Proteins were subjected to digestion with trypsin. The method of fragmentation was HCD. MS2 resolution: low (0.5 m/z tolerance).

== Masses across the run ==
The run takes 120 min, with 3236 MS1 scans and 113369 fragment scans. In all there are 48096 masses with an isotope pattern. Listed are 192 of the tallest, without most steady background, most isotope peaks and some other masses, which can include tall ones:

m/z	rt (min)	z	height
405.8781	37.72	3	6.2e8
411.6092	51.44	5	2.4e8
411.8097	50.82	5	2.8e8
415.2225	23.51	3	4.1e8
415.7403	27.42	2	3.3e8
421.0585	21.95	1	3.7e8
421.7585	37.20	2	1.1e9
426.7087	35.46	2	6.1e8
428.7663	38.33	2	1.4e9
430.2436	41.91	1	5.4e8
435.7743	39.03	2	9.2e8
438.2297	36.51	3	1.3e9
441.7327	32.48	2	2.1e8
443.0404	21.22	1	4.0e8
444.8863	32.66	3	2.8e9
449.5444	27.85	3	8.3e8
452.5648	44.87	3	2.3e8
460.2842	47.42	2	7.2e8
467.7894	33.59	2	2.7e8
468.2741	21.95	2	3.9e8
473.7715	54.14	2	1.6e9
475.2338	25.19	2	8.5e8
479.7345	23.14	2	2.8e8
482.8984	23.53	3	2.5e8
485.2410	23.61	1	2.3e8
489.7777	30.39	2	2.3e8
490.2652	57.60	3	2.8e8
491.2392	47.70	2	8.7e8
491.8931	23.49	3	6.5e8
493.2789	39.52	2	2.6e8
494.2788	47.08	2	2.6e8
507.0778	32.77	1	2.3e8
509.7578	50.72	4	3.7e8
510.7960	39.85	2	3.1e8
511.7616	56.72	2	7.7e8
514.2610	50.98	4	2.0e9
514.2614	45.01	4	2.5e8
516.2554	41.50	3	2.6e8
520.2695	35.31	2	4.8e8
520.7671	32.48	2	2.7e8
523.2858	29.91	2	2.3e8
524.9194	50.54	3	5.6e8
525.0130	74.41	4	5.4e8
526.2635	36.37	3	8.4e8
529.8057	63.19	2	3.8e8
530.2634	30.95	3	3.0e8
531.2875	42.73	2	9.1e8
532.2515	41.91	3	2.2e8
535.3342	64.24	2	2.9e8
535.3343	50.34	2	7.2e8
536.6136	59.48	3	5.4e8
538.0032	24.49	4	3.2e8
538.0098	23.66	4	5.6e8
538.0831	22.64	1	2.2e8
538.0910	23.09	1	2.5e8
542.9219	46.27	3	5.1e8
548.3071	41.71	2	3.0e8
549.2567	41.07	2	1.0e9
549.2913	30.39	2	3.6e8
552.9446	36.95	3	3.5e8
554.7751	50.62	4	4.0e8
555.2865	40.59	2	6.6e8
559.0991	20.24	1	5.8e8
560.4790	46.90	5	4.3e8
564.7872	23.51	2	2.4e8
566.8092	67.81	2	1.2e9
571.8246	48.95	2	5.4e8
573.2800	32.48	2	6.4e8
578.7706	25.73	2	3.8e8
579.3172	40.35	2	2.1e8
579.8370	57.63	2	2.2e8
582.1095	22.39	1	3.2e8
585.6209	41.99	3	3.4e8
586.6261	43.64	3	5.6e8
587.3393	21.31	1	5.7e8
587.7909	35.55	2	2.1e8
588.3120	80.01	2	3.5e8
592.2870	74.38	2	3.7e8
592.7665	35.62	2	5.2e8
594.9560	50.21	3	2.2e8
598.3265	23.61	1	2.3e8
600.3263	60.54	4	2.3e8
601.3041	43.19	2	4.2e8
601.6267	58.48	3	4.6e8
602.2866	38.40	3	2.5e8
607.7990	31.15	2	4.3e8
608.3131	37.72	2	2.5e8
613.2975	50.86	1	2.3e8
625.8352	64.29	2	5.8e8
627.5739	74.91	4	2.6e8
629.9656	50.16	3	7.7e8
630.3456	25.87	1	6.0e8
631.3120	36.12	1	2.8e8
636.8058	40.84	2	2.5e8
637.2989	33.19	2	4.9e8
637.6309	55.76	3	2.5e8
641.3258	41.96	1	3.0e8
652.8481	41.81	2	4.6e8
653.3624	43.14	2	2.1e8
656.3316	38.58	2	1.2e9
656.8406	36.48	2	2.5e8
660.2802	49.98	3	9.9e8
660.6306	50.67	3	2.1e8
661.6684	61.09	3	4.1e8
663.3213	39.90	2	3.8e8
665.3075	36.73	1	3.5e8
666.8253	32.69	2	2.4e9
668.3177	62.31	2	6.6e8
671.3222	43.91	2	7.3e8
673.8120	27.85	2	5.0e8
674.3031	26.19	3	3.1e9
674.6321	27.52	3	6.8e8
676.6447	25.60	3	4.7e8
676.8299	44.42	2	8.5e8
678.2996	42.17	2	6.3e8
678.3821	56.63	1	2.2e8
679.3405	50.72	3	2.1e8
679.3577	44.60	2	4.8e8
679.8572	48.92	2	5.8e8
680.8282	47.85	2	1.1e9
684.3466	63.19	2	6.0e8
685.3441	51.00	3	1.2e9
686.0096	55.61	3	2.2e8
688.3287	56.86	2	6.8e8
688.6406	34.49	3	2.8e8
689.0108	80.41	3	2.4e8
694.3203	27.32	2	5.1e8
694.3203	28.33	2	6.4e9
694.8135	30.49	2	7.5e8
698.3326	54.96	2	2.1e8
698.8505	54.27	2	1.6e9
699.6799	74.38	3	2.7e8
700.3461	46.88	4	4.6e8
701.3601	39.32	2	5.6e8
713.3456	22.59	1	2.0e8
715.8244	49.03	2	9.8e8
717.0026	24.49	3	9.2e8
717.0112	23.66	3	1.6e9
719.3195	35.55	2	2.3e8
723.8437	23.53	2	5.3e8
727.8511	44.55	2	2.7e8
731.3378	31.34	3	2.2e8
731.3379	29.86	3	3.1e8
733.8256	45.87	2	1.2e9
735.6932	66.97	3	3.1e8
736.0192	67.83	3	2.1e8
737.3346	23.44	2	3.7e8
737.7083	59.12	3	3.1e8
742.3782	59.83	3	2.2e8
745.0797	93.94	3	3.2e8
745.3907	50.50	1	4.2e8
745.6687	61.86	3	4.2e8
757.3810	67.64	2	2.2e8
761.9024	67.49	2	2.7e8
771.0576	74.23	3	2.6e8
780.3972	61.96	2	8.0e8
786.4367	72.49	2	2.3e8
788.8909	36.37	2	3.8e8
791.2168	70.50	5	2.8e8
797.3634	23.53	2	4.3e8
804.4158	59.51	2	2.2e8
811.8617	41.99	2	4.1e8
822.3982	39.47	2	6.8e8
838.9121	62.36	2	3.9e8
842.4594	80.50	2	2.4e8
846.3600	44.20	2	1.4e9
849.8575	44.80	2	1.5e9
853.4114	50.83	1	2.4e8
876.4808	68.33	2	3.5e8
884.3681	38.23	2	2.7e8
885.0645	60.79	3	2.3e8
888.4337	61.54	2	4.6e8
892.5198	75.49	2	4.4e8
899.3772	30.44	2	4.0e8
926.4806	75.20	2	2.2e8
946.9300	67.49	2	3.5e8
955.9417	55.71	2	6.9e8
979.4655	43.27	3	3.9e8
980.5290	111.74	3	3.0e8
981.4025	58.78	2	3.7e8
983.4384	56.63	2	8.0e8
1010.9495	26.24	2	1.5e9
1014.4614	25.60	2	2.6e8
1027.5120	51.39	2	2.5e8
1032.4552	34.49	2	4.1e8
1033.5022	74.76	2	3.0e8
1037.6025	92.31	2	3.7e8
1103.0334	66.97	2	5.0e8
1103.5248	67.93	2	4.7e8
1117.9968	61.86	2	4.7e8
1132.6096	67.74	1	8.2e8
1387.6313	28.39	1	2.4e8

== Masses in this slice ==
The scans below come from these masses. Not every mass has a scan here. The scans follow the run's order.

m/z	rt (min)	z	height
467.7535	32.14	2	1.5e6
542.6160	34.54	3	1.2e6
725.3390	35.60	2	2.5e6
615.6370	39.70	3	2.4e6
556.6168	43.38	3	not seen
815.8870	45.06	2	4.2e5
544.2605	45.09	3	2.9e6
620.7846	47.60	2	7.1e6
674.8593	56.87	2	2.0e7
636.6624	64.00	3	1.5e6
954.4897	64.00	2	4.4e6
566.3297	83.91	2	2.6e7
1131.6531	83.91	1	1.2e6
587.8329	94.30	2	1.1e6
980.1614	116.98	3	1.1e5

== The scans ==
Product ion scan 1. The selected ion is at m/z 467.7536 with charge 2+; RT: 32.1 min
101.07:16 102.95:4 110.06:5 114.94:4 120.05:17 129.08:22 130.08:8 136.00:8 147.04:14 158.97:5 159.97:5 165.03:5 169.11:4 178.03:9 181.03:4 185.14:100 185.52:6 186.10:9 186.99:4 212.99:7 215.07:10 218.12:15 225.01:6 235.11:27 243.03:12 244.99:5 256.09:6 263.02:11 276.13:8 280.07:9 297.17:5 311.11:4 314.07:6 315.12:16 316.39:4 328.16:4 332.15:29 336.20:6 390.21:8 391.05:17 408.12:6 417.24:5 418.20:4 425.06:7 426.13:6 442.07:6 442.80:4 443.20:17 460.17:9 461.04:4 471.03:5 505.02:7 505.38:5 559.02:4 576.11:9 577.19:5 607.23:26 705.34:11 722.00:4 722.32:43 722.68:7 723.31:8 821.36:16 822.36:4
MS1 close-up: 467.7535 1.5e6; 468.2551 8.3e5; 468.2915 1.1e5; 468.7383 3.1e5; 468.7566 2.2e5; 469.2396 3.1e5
Best hit: LVDFQNAK (0.99)
Peak labels: immonium F at 120.05, y1-H2O at 129.08, y1 at 147.04, a2 at 185.14, y2 at 218.12, y3-H2O at 314.07, y3-NH3 at 315.12, b3 at 328.16, y3 at 332.15, y4-NH3 at 443.20, y4 at 460.17, y5 at 607.23, y6-NH3 at 705.34, y6 at 722.32, y7 at 821.36, y7 M+1 at 822.36

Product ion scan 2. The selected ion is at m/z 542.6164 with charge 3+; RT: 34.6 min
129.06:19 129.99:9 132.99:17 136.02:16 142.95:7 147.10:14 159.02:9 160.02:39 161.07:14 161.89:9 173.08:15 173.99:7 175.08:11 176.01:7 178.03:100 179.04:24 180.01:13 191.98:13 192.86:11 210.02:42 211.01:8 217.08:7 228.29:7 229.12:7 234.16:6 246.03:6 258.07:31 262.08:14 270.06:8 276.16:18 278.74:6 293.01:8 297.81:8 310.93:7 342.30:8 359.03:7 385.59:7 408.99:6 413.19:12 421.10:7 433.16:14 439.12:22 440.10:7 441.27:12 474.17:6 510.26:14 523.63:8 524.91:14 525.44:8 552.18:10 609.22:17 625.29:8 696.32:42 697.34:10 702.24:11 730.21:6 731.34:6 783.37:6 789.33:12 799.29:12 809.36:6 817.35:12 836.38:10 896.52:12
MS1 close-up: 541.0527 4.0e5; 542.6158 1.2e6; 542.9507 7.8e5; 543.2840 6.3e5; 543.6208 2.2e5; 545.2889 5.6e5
Best hit: RKGVC[+57.0215]ESISGIYEK (0.99)
Peak labels: a1 or y1-H2O at 129.06, immonium Y at 136.02, y1 at 147.10, y2 at 276.16, b3 at 342.30, y3-H2O at 421.10, y3 at 439.12, y3 M+1 at 440.10, b4 at 441.27, y4 at 552.18, y5 at 609.22, y6 at 696.32, y6 M+1 at 697.34, b6 at 730.21, y7 at 809.36, b7 at 817.35, y8 at 896.52

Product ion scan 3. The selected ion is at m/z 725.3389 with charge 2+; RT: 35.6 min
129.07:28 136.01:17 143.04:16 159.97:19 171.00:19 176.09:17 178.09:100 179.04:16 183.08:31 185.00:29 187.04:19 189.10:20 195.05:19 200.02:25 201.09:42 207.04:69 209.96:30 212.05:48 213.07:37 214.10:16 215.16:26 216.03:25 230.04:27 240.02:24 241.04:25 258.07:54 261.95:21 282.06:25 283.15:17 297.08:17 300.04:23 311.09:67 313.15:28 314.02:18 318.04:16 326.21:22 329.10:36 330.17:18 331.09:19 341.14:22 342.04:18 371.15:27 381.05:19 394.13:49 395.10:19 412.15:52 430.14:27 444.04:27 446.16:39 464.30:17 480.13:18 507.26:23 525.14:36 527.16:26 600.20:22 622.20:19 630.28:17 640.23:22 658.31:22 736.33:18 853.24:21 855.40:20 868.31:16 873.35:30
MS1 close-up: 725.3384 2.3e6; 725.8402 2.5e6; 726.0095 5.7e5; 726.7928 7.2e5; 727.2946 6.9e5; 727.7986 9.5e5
Best hit: EAQTLDSQIQETS (0.99)
Peak labels: b2-H2O at 183.08, y2-H2O at 189.10, b2 at 201.09, y2 at 207.04, b3-H2O at 311.09, b3 at 329.10, b4-H2O at 412.15, b4 at 430.14, y4-H2O at 446.16, y4 at 464.30, b5-H2O at 525.14, b6-H2O at 640.23, b6 at 658.31, b8-H2O at 855.40, b8 at 873.35

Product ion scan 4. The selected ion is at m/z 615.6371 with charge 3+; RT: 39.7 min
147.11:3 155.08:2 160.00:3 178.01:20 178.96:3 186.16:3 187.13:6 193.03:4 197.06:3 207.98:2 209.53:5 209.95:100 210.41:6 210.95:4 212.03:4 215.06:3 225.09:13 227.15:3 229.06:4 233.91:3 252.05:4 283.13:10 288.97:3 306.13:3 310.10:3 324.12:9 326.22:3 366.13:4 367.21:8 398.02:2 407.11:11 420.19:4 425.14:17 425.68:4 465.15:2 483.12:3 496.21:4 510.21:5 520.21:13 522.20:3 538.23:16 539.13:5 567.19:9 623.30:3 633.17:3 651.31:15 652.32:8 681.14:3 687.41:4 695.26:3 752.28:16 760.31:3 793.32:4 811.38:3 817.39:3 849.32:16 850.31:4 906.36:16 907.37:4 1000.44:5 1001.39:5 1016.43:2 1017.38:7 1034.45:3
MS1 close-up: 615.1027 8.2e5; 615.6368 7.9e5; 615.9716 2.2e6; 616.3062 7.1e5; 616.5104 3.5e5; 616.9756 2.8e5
Best hit: SHVTLLC[+57.0215]QGPGQAEGYK (0.99)
Peak labels: y1 at 147.11, a2 at 197.06, b2 at 225.09, b3-H2O at 306.13, y2 at 310.10, b3 at 324.12, y3 at 367.21, b4-H2O at 407.11, b4 or y8(2+) at 425.14, y4 at 496.21, b5-H2O at 520.21, b5 at 538.23, b5 M+1 at 539.13, y5 at 567.19, b6 at 651.31, b6 M+1 at 652.32, y6 at 695.26, y7 at 752.28, b7-H2O at 793.32, b7 at 811.38, y8 at 849.32, y8 M+1 at 850.31, y9 at 906.36, y9 M+1 at 907.37, y10-H2O at 1016.43, y10 at 1034.45

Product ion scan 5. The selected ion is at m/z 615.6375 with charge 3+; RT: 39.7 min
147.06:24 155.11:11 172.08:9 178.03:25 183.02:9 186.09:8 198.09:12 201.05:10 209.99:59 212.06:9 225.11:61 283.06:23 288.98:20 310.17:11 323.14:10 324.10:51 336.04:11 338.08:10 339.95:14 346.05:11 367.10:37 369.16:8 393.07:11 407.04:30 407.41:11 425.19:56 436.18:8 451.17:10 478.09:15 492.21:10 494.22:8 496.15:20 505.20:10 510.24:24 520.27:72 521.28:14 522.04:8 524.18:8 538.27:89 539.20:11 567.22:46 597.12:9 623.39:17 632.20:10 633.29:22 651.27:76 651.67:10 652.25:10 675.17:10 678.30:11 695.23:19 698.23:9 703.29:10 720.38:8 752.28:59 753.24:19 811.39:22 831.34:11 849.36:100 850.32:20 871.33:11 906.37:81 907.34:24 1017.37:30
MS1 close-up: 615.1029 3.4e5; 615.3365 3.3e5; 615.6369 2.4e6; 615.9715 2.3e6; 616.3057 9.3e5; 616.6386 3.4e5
Same precursor as scan 4 and at about the same time. The peaks in common include that scan's y2, y3, y4, y5, y6, y7, y8 and y9.
Best hit: SHVTLLC[+57.0215]QGPGQAEGYK (0.99)
Peak labels: y1 at 147.06, b2 at 225.11, y2 at 310.17, b3 at 324.10, y3 at 367.10, b4 or y8(2+) at 425.19, y4 at 496.15, a5 at 510.24, b5-H2O at 520.27, b5-H2O M+1 at 521.28, b5 at 538.27, b5 M+1 at 539.20, y5 at 567.22, b6-H2O at 633.29, b6 at 651.27, y6-NH3 at 678.30, y6 at 695.23, y7 at 752.28, y7 M+1 at 753.24, b7 at 811.39, y8 at 849.36, y8 M+1 at 850.32, y9 at 906.37, y9 M+1 at 907.34

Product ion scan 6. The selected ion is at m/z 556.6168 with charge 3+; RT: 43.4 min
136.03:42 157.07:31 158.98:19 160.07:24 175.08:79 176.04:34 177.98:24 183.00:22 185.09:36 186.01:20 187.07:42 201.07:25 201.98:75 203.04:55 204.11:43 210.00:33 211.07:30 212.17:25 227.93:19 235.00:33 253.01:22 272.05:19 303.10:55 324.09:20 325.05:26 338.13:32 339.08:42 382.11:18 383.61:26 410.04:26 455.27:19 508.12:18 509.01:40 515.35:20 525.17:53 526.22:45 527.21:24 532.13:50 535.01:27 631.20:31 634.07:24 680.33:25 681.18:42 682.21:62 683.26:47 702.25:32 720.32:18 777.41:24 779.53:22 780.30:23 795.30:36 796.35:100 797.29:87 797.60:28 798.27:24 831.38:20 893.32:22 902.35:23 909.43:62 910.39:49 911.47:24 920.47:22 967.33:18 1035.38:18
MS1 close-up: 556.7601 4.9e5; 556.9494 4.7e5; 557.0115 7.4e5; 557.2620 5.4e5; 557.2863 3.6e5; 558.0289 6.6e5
Best hit: AGPIAVQEAEAVDNQR (0.99)
Peak labels: y1-H2O at 157.07, y1 at 175.08, y2 at 303.10, b4 at 339.08, a5 at 382.11, b8(2+) at 383.61, b5 or b9-H2O(2+) at 410.04, y4 at 532.13, y5 at 631.20, y6 at 702.25, y7 at 831.38, y8 at 902.35

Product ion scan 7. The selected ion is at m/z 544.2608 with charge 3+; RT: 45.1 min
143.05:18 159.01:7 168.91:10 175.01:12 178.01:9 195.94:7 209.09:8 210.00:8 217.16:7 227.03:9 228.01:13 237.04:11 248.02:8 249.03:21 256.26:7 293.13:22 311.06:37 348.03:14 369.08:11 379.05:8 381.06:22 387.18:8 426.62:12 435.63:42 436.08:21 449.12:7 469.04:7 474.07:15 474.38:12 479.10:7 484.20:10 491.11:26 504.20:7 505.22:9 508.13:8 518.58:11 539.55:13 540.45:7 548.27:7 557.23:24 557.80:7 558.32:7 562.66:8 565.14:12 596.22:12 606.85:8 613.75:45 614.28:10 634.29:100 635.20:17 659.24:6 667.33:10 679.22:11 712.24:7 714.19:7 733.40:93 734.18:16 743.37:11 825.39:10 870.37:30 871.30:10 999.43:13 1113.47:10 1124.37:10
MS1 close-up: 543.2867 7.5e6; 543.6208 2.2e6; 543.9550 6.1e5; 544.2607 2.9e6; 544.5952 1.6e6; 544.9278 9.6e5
Best hit: EGSMLNEHVC[+57.0215]SVIR (0.99)
Peak labels: a2 at 159.01, b2-H2O at 168.91, y1 at 175.01, b7(2+) at 381.06, y3 at 387.18, y7-H2O(2+) at 426.62, y7(2+) at 435.63, y4 at 474.38, y9-H2O(2+) at 548.27, y9(2+) at 557.23, y10(2+) at 613.75, y5 at 634.29, y5 M+1 at 635.20, y11(2+) at 679.22, y6 at 733.40, y7 at 870.37, y7 M+1 at 871.30, y8 at 999.43, y9 at 1113.47

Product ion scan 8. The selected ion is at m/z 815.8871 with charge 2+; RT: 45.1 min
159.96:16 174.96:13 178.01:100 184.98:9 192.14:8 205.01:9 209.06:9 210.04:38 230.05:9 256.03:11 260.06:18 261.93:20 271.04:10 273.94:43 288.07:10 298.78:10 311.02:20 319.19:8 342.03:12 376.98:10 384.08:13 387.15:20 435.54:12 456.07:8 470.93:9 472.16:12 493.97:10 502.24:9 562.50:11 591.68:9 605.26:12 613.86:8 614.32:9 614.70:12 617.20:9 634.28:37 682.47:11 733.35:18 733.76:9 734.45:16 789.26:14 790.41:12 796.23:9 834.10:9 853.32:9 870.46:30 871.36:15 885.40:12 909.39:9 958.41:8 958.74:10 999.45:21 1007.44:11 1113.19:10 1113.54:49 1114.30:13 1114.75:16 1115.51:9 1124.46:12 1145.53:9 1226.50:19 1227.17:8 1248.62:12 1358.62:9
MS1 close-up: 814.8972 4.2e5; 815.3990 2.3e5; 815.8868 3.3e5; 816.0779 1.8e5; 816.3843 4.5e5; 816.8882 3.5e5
The same neutral mass as scan 7, in a different charge state and at about the same time. Shared peaks include that scan's y1, y5, y6, y7, y8, y9 and y10(2+).
Best hit: EGSMLNEHVC[+57.0215]SVIR (0.99)
Peak labels: y1 at 174.96, b3-H2O at 256.03, b3 at 273.94, y2 at 288.07, y3 or b4-H2O at 387.15, y10(2+) at 613.86, y5 at 634.28, y6 at 733.35, y7 at 870.46, y7 M+1 at 871.36, y8 at 999.45, y9 at 1113.54, y10 or b11-H2O at 1226.50

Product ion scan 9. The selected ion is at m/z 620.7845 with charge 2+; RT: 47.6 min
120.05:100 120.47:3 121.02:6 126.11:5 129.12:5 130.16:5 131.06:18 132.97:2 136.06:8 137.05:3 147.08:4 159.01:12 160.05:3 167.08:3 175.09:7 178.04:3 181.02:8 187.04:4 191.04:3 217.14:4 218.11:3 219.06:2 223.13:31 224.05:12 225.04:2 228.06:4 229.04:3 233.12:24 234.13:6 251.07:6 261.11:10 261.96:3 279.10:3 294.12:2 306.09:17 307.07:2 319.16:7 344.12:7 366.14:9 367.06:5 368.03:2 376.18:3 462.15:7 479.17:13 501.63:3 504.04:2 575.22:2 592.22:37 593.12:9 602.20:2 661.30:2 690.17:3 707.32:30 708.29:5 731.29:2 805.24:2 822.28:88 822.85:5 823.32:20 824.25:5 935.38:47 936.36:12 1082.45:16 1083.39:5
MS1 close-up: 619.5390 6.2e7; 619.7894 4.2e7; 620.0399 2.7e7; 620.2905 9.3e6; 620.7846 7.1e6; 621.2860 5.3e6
Best hit: SAFIDDLC[+57.0215]GSR (0.99)
Peak labels: immonium F at 120.05, a2 at 131.06, b2 at 159.01, y1 at 175.09, b3 at 306.09, y3 at 319.16, y4-NH3 at 462.15, y4 at 479.17, y5-NH3 at 575.22, y5 at 592.22, y5 M+1 at 593.12, y6-NH3 at 690.17, y6 at 707.32, y6 M+1 at 708.29, y7-NH3 at 805.24, y7 at 822.28, y8 at 935.38, y8 M+1 at 936.36, y9 at 1082.45, y9 M+1 at 1083.39

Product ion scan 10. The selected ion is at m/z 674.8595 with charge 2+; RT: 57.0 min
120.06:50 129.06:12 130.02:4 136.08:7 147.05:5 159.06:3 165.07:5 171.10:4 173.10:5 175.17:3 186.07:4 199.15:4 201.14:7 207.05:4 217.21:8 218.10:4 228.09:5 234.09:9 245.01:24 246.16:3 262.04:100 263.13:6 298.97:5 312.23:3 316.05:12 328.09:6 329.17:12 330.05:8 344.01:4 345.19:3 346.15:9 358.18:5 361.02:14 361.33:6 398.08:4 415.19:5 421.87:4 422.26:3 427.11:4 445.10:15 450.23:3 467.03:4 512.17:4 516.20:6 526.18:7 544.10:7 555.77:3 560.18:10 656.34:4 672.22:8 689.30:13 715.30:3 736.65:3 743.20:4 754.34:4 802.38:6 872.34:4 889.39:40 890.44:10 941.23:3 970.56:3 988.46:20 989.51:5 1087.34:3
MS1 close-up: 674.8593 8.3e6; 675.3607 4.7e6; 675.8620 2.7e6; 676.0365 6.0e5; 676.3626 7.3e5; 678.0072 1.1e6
Best hit: FNVVSLEDVQAK (0.99)
Peak labels: y1-H2O at 129.06, y1 at 147.05, y2-NH3 at 201.14, y2 at 218.10, a2 at 234.09, b2-NH3 at 245.01, b2 at 262.04, y3-H2O at 328.09, y3-NH3 at 329.17, b3-NH3 at 344.01, y3 at 346.15, b3 at 361.02, y4-H2O at 427.11, y4 or y8(2+) at 445.10, y5 at 560.18, y6-NH3 at 672.22, y6 at 689.30, y7 at 802.38, y8-NH3 at 872.34, y8 at 889.39, y8 M+1 at 890.44, y9 at 988.46, y9 M+1 at 989.51

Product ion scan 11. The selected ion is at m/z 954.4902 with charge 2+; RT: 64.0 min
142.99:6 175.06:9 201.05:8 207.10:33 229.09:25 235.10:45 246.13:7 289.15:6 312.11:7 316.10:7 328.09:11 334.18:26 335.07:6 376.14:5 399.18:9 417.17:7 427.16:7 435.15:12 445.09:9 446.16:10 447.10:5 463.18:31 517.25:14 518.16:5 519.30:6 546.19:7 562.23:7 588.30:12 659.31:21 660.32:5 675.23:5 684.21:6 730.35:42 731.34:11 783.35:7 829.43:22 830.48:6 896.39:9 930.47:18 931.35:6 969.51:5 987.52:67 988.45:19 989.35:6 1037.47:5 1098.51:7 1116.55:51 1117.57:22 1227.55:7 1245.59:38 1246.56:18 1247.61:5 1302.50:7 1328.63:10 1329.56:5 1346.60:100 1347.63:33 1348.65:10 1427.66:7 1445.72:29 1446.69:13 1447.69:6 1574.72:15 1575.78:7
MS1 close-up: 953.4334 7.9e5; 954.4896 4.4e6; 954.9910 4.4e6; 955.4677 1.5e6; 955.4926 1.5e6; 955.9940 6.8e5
Best hit: SFVEVTEEGTVAAAATVAR (0.99)
Peak labels: y1 at 175.06, a2 at 207.10, y2-NH3 at 229.09, b2 at 235.10, y2 at 246.13, b3-H2O at 316.10, y3-NH3 at 328.09, b3 at 334.18, a4 at 435.15, b4-H2O at 445.09, y4 at 446.16, b4 at 463.18, y5 at 517.25, y5 M+1 at 518.16, b5 at 562.23, y6 at 588.30, y7 at 659.31, y7 M+1 at 660.32, y8 at 730.35, y8 M+1 at 731.34, y9 at 829.43, y9 M+1 at 830.48, y10 at 930.47, y10 M+1 at 931.35, y11-H2O at 969.51, y11 at 987.52, y11 M+1 at 988.45, y12-H2O at 1098.51, y12 at 1116.55, y12 M+1 at 1117.57, y13-H2O at 1227.55, y13 at 1245.59, y13 M+1 at 1246.56, b13-H2O at 1302.50, y14-H2O at 1328.63, y14 at 1346.60, y14 M+1 at 1347.63, y15-H2O at 1427.66, y15 at 1445.72, y15 M+1 at 1446.69, y16 at 1574.72, y16 M+1 at 1575.78

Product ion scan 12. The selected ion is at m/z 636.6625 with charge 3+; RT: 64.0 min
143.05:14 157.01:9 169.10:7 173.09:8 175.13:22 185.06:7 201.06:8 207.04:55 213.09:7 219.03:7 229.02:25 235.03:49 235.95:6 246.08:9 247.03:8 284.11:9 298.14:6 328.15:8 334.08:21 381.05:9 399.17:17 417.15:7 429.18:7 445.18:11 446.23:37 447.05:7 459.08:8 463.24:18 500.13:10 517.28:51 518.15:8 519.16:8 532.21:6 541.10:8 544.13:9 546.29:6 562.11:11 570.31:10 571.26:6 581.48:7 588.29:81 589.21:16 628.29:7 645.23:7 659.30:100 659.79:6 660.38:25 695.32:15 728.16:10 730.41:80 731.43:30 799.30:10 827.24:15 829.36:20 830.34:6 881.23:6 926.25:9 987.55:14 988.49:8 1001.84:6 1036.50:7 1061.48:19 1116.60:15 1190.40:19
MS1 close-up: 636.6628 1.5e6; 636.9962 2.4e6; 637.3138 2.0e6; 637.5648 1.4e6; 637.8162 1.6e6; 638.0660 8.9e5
Same neutral mass as scan 11, in a different charge state and at about the same time. Recurring here: that scan's y4, y5, y6, y7, y8, y9, y11 and y12.
Best hit: SFVEVTEEGTVAAAATVAR (0.99)
Peak labels: y1-H2O at 157.01, y3(2+) at 173.09, y1 at 175.13, a2 at 207.04, y2-NH3 at 229.02, b2 at 235.03, y2 at 246.08, y3-NH3 at 328.15, b3 at 334.08, y4-NH3 at 429.18, b4-H2O at 445.18, y4 at 446.23, y4 M+1 at 447.05, b4 at 463.24, y5 at 517.28, y5 M+1 at 518.15, b5 at 562.11, y6-H2O at 570.31, y6 at 588.29, y6 M+1 at 589.21, b6-H2O at 645.23, y7 at 659.30, y8 at 730.41, y8 M+1 at 731.43, y9 at 829.36, y9 M+1 at 830.34, y11 at 987.55, y11 M+1 at 988.49, b10-H2O at 1061.48, y12 at 1116.60

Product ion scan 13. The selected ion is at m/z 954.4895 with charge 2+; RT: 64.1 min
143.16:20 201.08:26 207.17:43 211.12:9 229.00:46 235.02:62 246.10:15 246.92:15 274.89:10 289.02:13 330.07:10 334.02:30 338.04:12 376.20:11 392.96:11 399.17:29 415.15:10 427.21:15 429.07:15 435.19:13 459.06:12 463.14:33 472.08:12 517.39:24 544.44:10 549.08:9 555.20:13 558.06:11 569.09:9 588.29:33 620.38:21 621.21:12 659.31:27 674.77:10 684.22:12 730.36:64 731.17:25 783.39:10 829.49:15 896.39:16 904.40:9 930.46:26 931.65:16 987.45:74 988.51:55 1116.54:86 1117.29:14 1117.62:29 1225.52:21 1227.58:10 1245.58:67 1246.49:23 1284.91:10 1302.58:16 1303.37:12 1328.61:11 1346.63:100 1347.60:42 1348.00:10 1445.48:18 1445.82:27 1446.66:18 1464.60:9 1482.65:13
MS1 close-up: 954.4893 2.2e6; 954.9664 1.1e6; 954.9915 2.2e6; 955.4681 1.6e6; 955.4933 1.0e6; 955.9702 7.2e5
The same neutral mass as scan 12, in a different charge state and at about the same time. The peaks in common include scan 12's y2, y5, y6, y7, y8, y9, y11 and y12.
Best hit: SFVEVTEEGTVAAAATVAR (0.99)
Peak labels: a2 at 207.17, b2 at 235.02, y2 at 246.10, b3 at 334.02, y9(2+) at 415.15, a4 at 435.19, b4 at 463.14, y5 at 517.39, y6 at 588.29, y7 at 659.31, y8 at 730.36, y8 M+1 at 731.17, y9 at 829.49, y10 at 930.46, y10 M+1 at 931.65, y11 at 987.45, y11 M+1 at 988.51, y12 at 1116.54, y13-H2O at 1227.58, y13 at 1245.58, y13 M+1 at 1246.49, b13-H2O at 1302.58, y14-H2O at 1328.61, y14 at 1346.63, y14 M+1 at 1347.60, y15 at 1445.82, y15 M+1 at 1446.66

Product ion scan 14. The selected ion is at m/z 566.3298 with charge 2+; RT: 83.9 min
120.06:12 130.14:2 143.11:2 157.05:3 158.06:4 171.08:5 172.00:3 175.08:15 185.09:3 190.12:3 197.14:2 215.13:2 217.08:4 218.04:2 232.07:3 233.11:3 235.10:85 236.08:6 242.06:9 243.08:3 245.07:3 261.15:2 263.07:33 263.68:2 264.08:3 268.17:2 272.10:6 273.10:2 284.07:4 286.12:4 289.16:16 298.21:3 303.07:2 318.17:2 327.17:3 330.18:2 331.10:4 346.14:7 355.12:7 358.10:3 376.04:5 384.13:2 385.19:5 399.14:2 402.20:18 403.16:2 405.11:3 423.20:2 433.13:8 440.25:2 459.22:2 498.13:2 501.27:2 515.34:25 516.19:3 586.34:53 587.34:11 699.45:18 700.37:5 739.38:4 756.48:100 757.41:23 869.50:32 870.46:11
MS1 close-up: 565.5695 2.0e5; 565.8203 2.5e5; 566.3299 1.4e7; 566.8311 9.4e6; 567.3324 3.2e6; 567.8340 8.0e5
Best hit: DFLGLALLGGR (0.99)
Peak labels: immonium F at 120.06, y1-H2O at 157.05, y1-NH3 at 158.06, y1 at 175.08, y2-NH3 at 215.13, y2 at 232.07, a2 at 235.10, b2-H2O at 245.07, b2 at 263.07, y3-NH3 at 272.10, y3 at 289.16, b3-H2O at 358.10, y4-H2O at 384.13, y4-NH3 at 385.19, y4 at 402.20, y4 M+1 at 403.16, a4 at 405.11, b4 at 433.13, y5 at 515.34, y5 M+1 at 516.19, y6 at 586.34, y6 M+1 at 587.34, y7 at 699.45, y7 M+1 at 700.37, y8-NH3 at 739.38, y8 at 756.48, y8 M+1 at 757.41, y9 at 869.50, y9 M+1 at 870.46

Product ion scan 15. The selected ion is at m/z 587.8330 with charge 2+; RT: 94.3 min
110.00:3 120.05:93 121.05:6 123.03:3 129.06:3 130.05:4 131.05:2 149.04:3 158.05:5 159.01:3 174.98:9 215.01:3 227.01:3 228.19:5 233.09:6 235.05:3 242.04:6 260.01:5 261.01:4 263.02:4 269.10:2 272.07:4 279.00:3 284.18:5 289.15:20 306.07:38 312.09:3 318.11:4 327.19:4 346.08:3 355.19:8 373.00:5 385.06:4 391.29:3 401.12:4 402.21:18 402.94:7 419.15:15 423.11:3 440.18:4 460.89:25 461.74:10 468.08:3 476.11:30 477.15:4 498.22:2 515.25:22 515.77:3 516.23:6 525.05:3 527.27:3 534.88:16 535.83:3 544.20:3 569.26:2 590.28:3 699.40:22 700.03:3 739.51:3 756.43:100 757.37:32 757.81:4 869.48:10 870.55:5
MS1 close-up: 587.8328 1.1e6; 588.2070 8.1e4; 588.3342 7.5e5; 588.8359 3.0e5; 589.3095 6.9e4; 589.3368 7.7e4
Against scan 14, this peptide measures about 43.01 Da heavier. Shared peaks include that scan's y1, y3, y4, y5, y7, y8 and y9. Moved by the same mass: that scan's b2 to 306.07, b4 to 476.11.
Best hit: [+43.0058]-DFLGLALLGGR (0.90)
Peak labels: immonium F at 120.05, y1-NH3 at 158.05, b1 at 159.01, y1 at 174.98, y3-NH3 at 272.07, y3 at 289.15, b2 at 306.07, b3-H2O at 401.12, y4 at 402.21, b3 at 419.15, b4 at 476.11, b4 M+1 at 477.15, y5-NH3 at 498.22, y5 at 515.25, y6-NH3 at 569.26, y7 at 699.40, y8 at 756.43, y8 M+1 at 757.37, y9 at 869.48, y9 M+1 at 870.55

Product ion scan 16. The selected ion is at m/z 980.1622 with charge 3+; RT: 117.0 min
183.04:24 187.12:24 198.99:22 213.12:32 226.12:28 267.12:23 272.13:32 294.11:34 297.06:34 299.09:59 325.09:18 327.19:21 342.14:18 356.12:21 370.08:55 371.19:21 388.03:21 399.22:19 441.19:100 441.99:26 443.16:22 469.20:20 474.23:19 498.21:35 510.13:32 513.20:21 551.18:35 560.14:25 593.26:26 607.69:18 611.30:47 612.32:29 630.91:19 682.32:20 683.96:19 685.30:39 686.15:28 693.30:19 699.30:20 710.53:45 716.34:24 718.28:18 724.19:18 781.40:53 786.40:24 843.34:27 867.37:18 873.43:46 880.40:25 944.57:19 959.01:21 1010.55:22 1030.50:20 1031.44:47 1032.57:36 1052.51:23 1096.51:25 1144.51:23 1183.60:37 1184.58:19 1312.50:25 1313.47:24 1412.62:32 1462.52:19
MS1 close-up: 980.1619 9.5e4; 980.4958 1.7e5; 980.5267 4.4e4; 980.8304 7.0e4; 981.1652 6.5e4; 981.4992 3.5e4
Best hit: [+43.0058]-TGPAASTLSDGAAAEALVESSEVAVIGFFK (0.40)
Peak labels: y2 at 294.11, b3 at 299.09, a4 at 342.14, b4 at 370.08, y3 or b5 at 441.19, y4 at 498.21, y5-H2O at 593.26, b14(2+) at 607.69, y5 at 611.30, y6-NH3 at 693.30, y6 at 710.53, y7 at 781.40, y8 at 880.40, y10 at 1096.51, y11 at 1183.60, y11 M+1 at 1184.58, y12 at 1312.50, y12 M+1 at 1313.47

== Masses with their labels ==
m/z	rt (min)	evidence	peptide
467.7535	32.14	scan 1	LVDFQNAK
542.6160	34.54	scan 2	RKGVC[+57.0215]ESISGIYEK
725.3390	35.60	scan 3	EAQTLDSQIQETS
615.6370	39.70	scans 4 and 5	SHVTLLC[+57.0215]QGPGQAEGYK
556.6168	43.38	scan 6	AGPIAVQEAEAVDNQR
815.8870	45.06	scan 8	EGSMLNEHVC[+57.0215]SVIR
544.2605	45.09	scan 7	EGSMLNEHVC[+57.0215]SVIR
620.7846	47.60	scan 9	SAFIDDLC[+57.0215]GSR
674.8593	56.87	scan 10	FNVVSLEDVQAK
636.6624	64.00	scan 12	SFVEVTEEGTVAAAATVAR
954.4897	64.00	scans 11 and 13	SFVEVTEEGTVAAAATVAR
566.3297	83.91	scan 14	DFLGLALLGGR
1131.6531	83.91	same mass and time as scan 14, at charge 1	DFLGLALLGGR
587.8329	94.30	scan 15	[+43.0058]-DFLGLALLGGR
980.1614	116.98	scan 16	[+43.0058]-TGPAASTLSDGAAAEALVESSEVAVIGFFK (only a guess)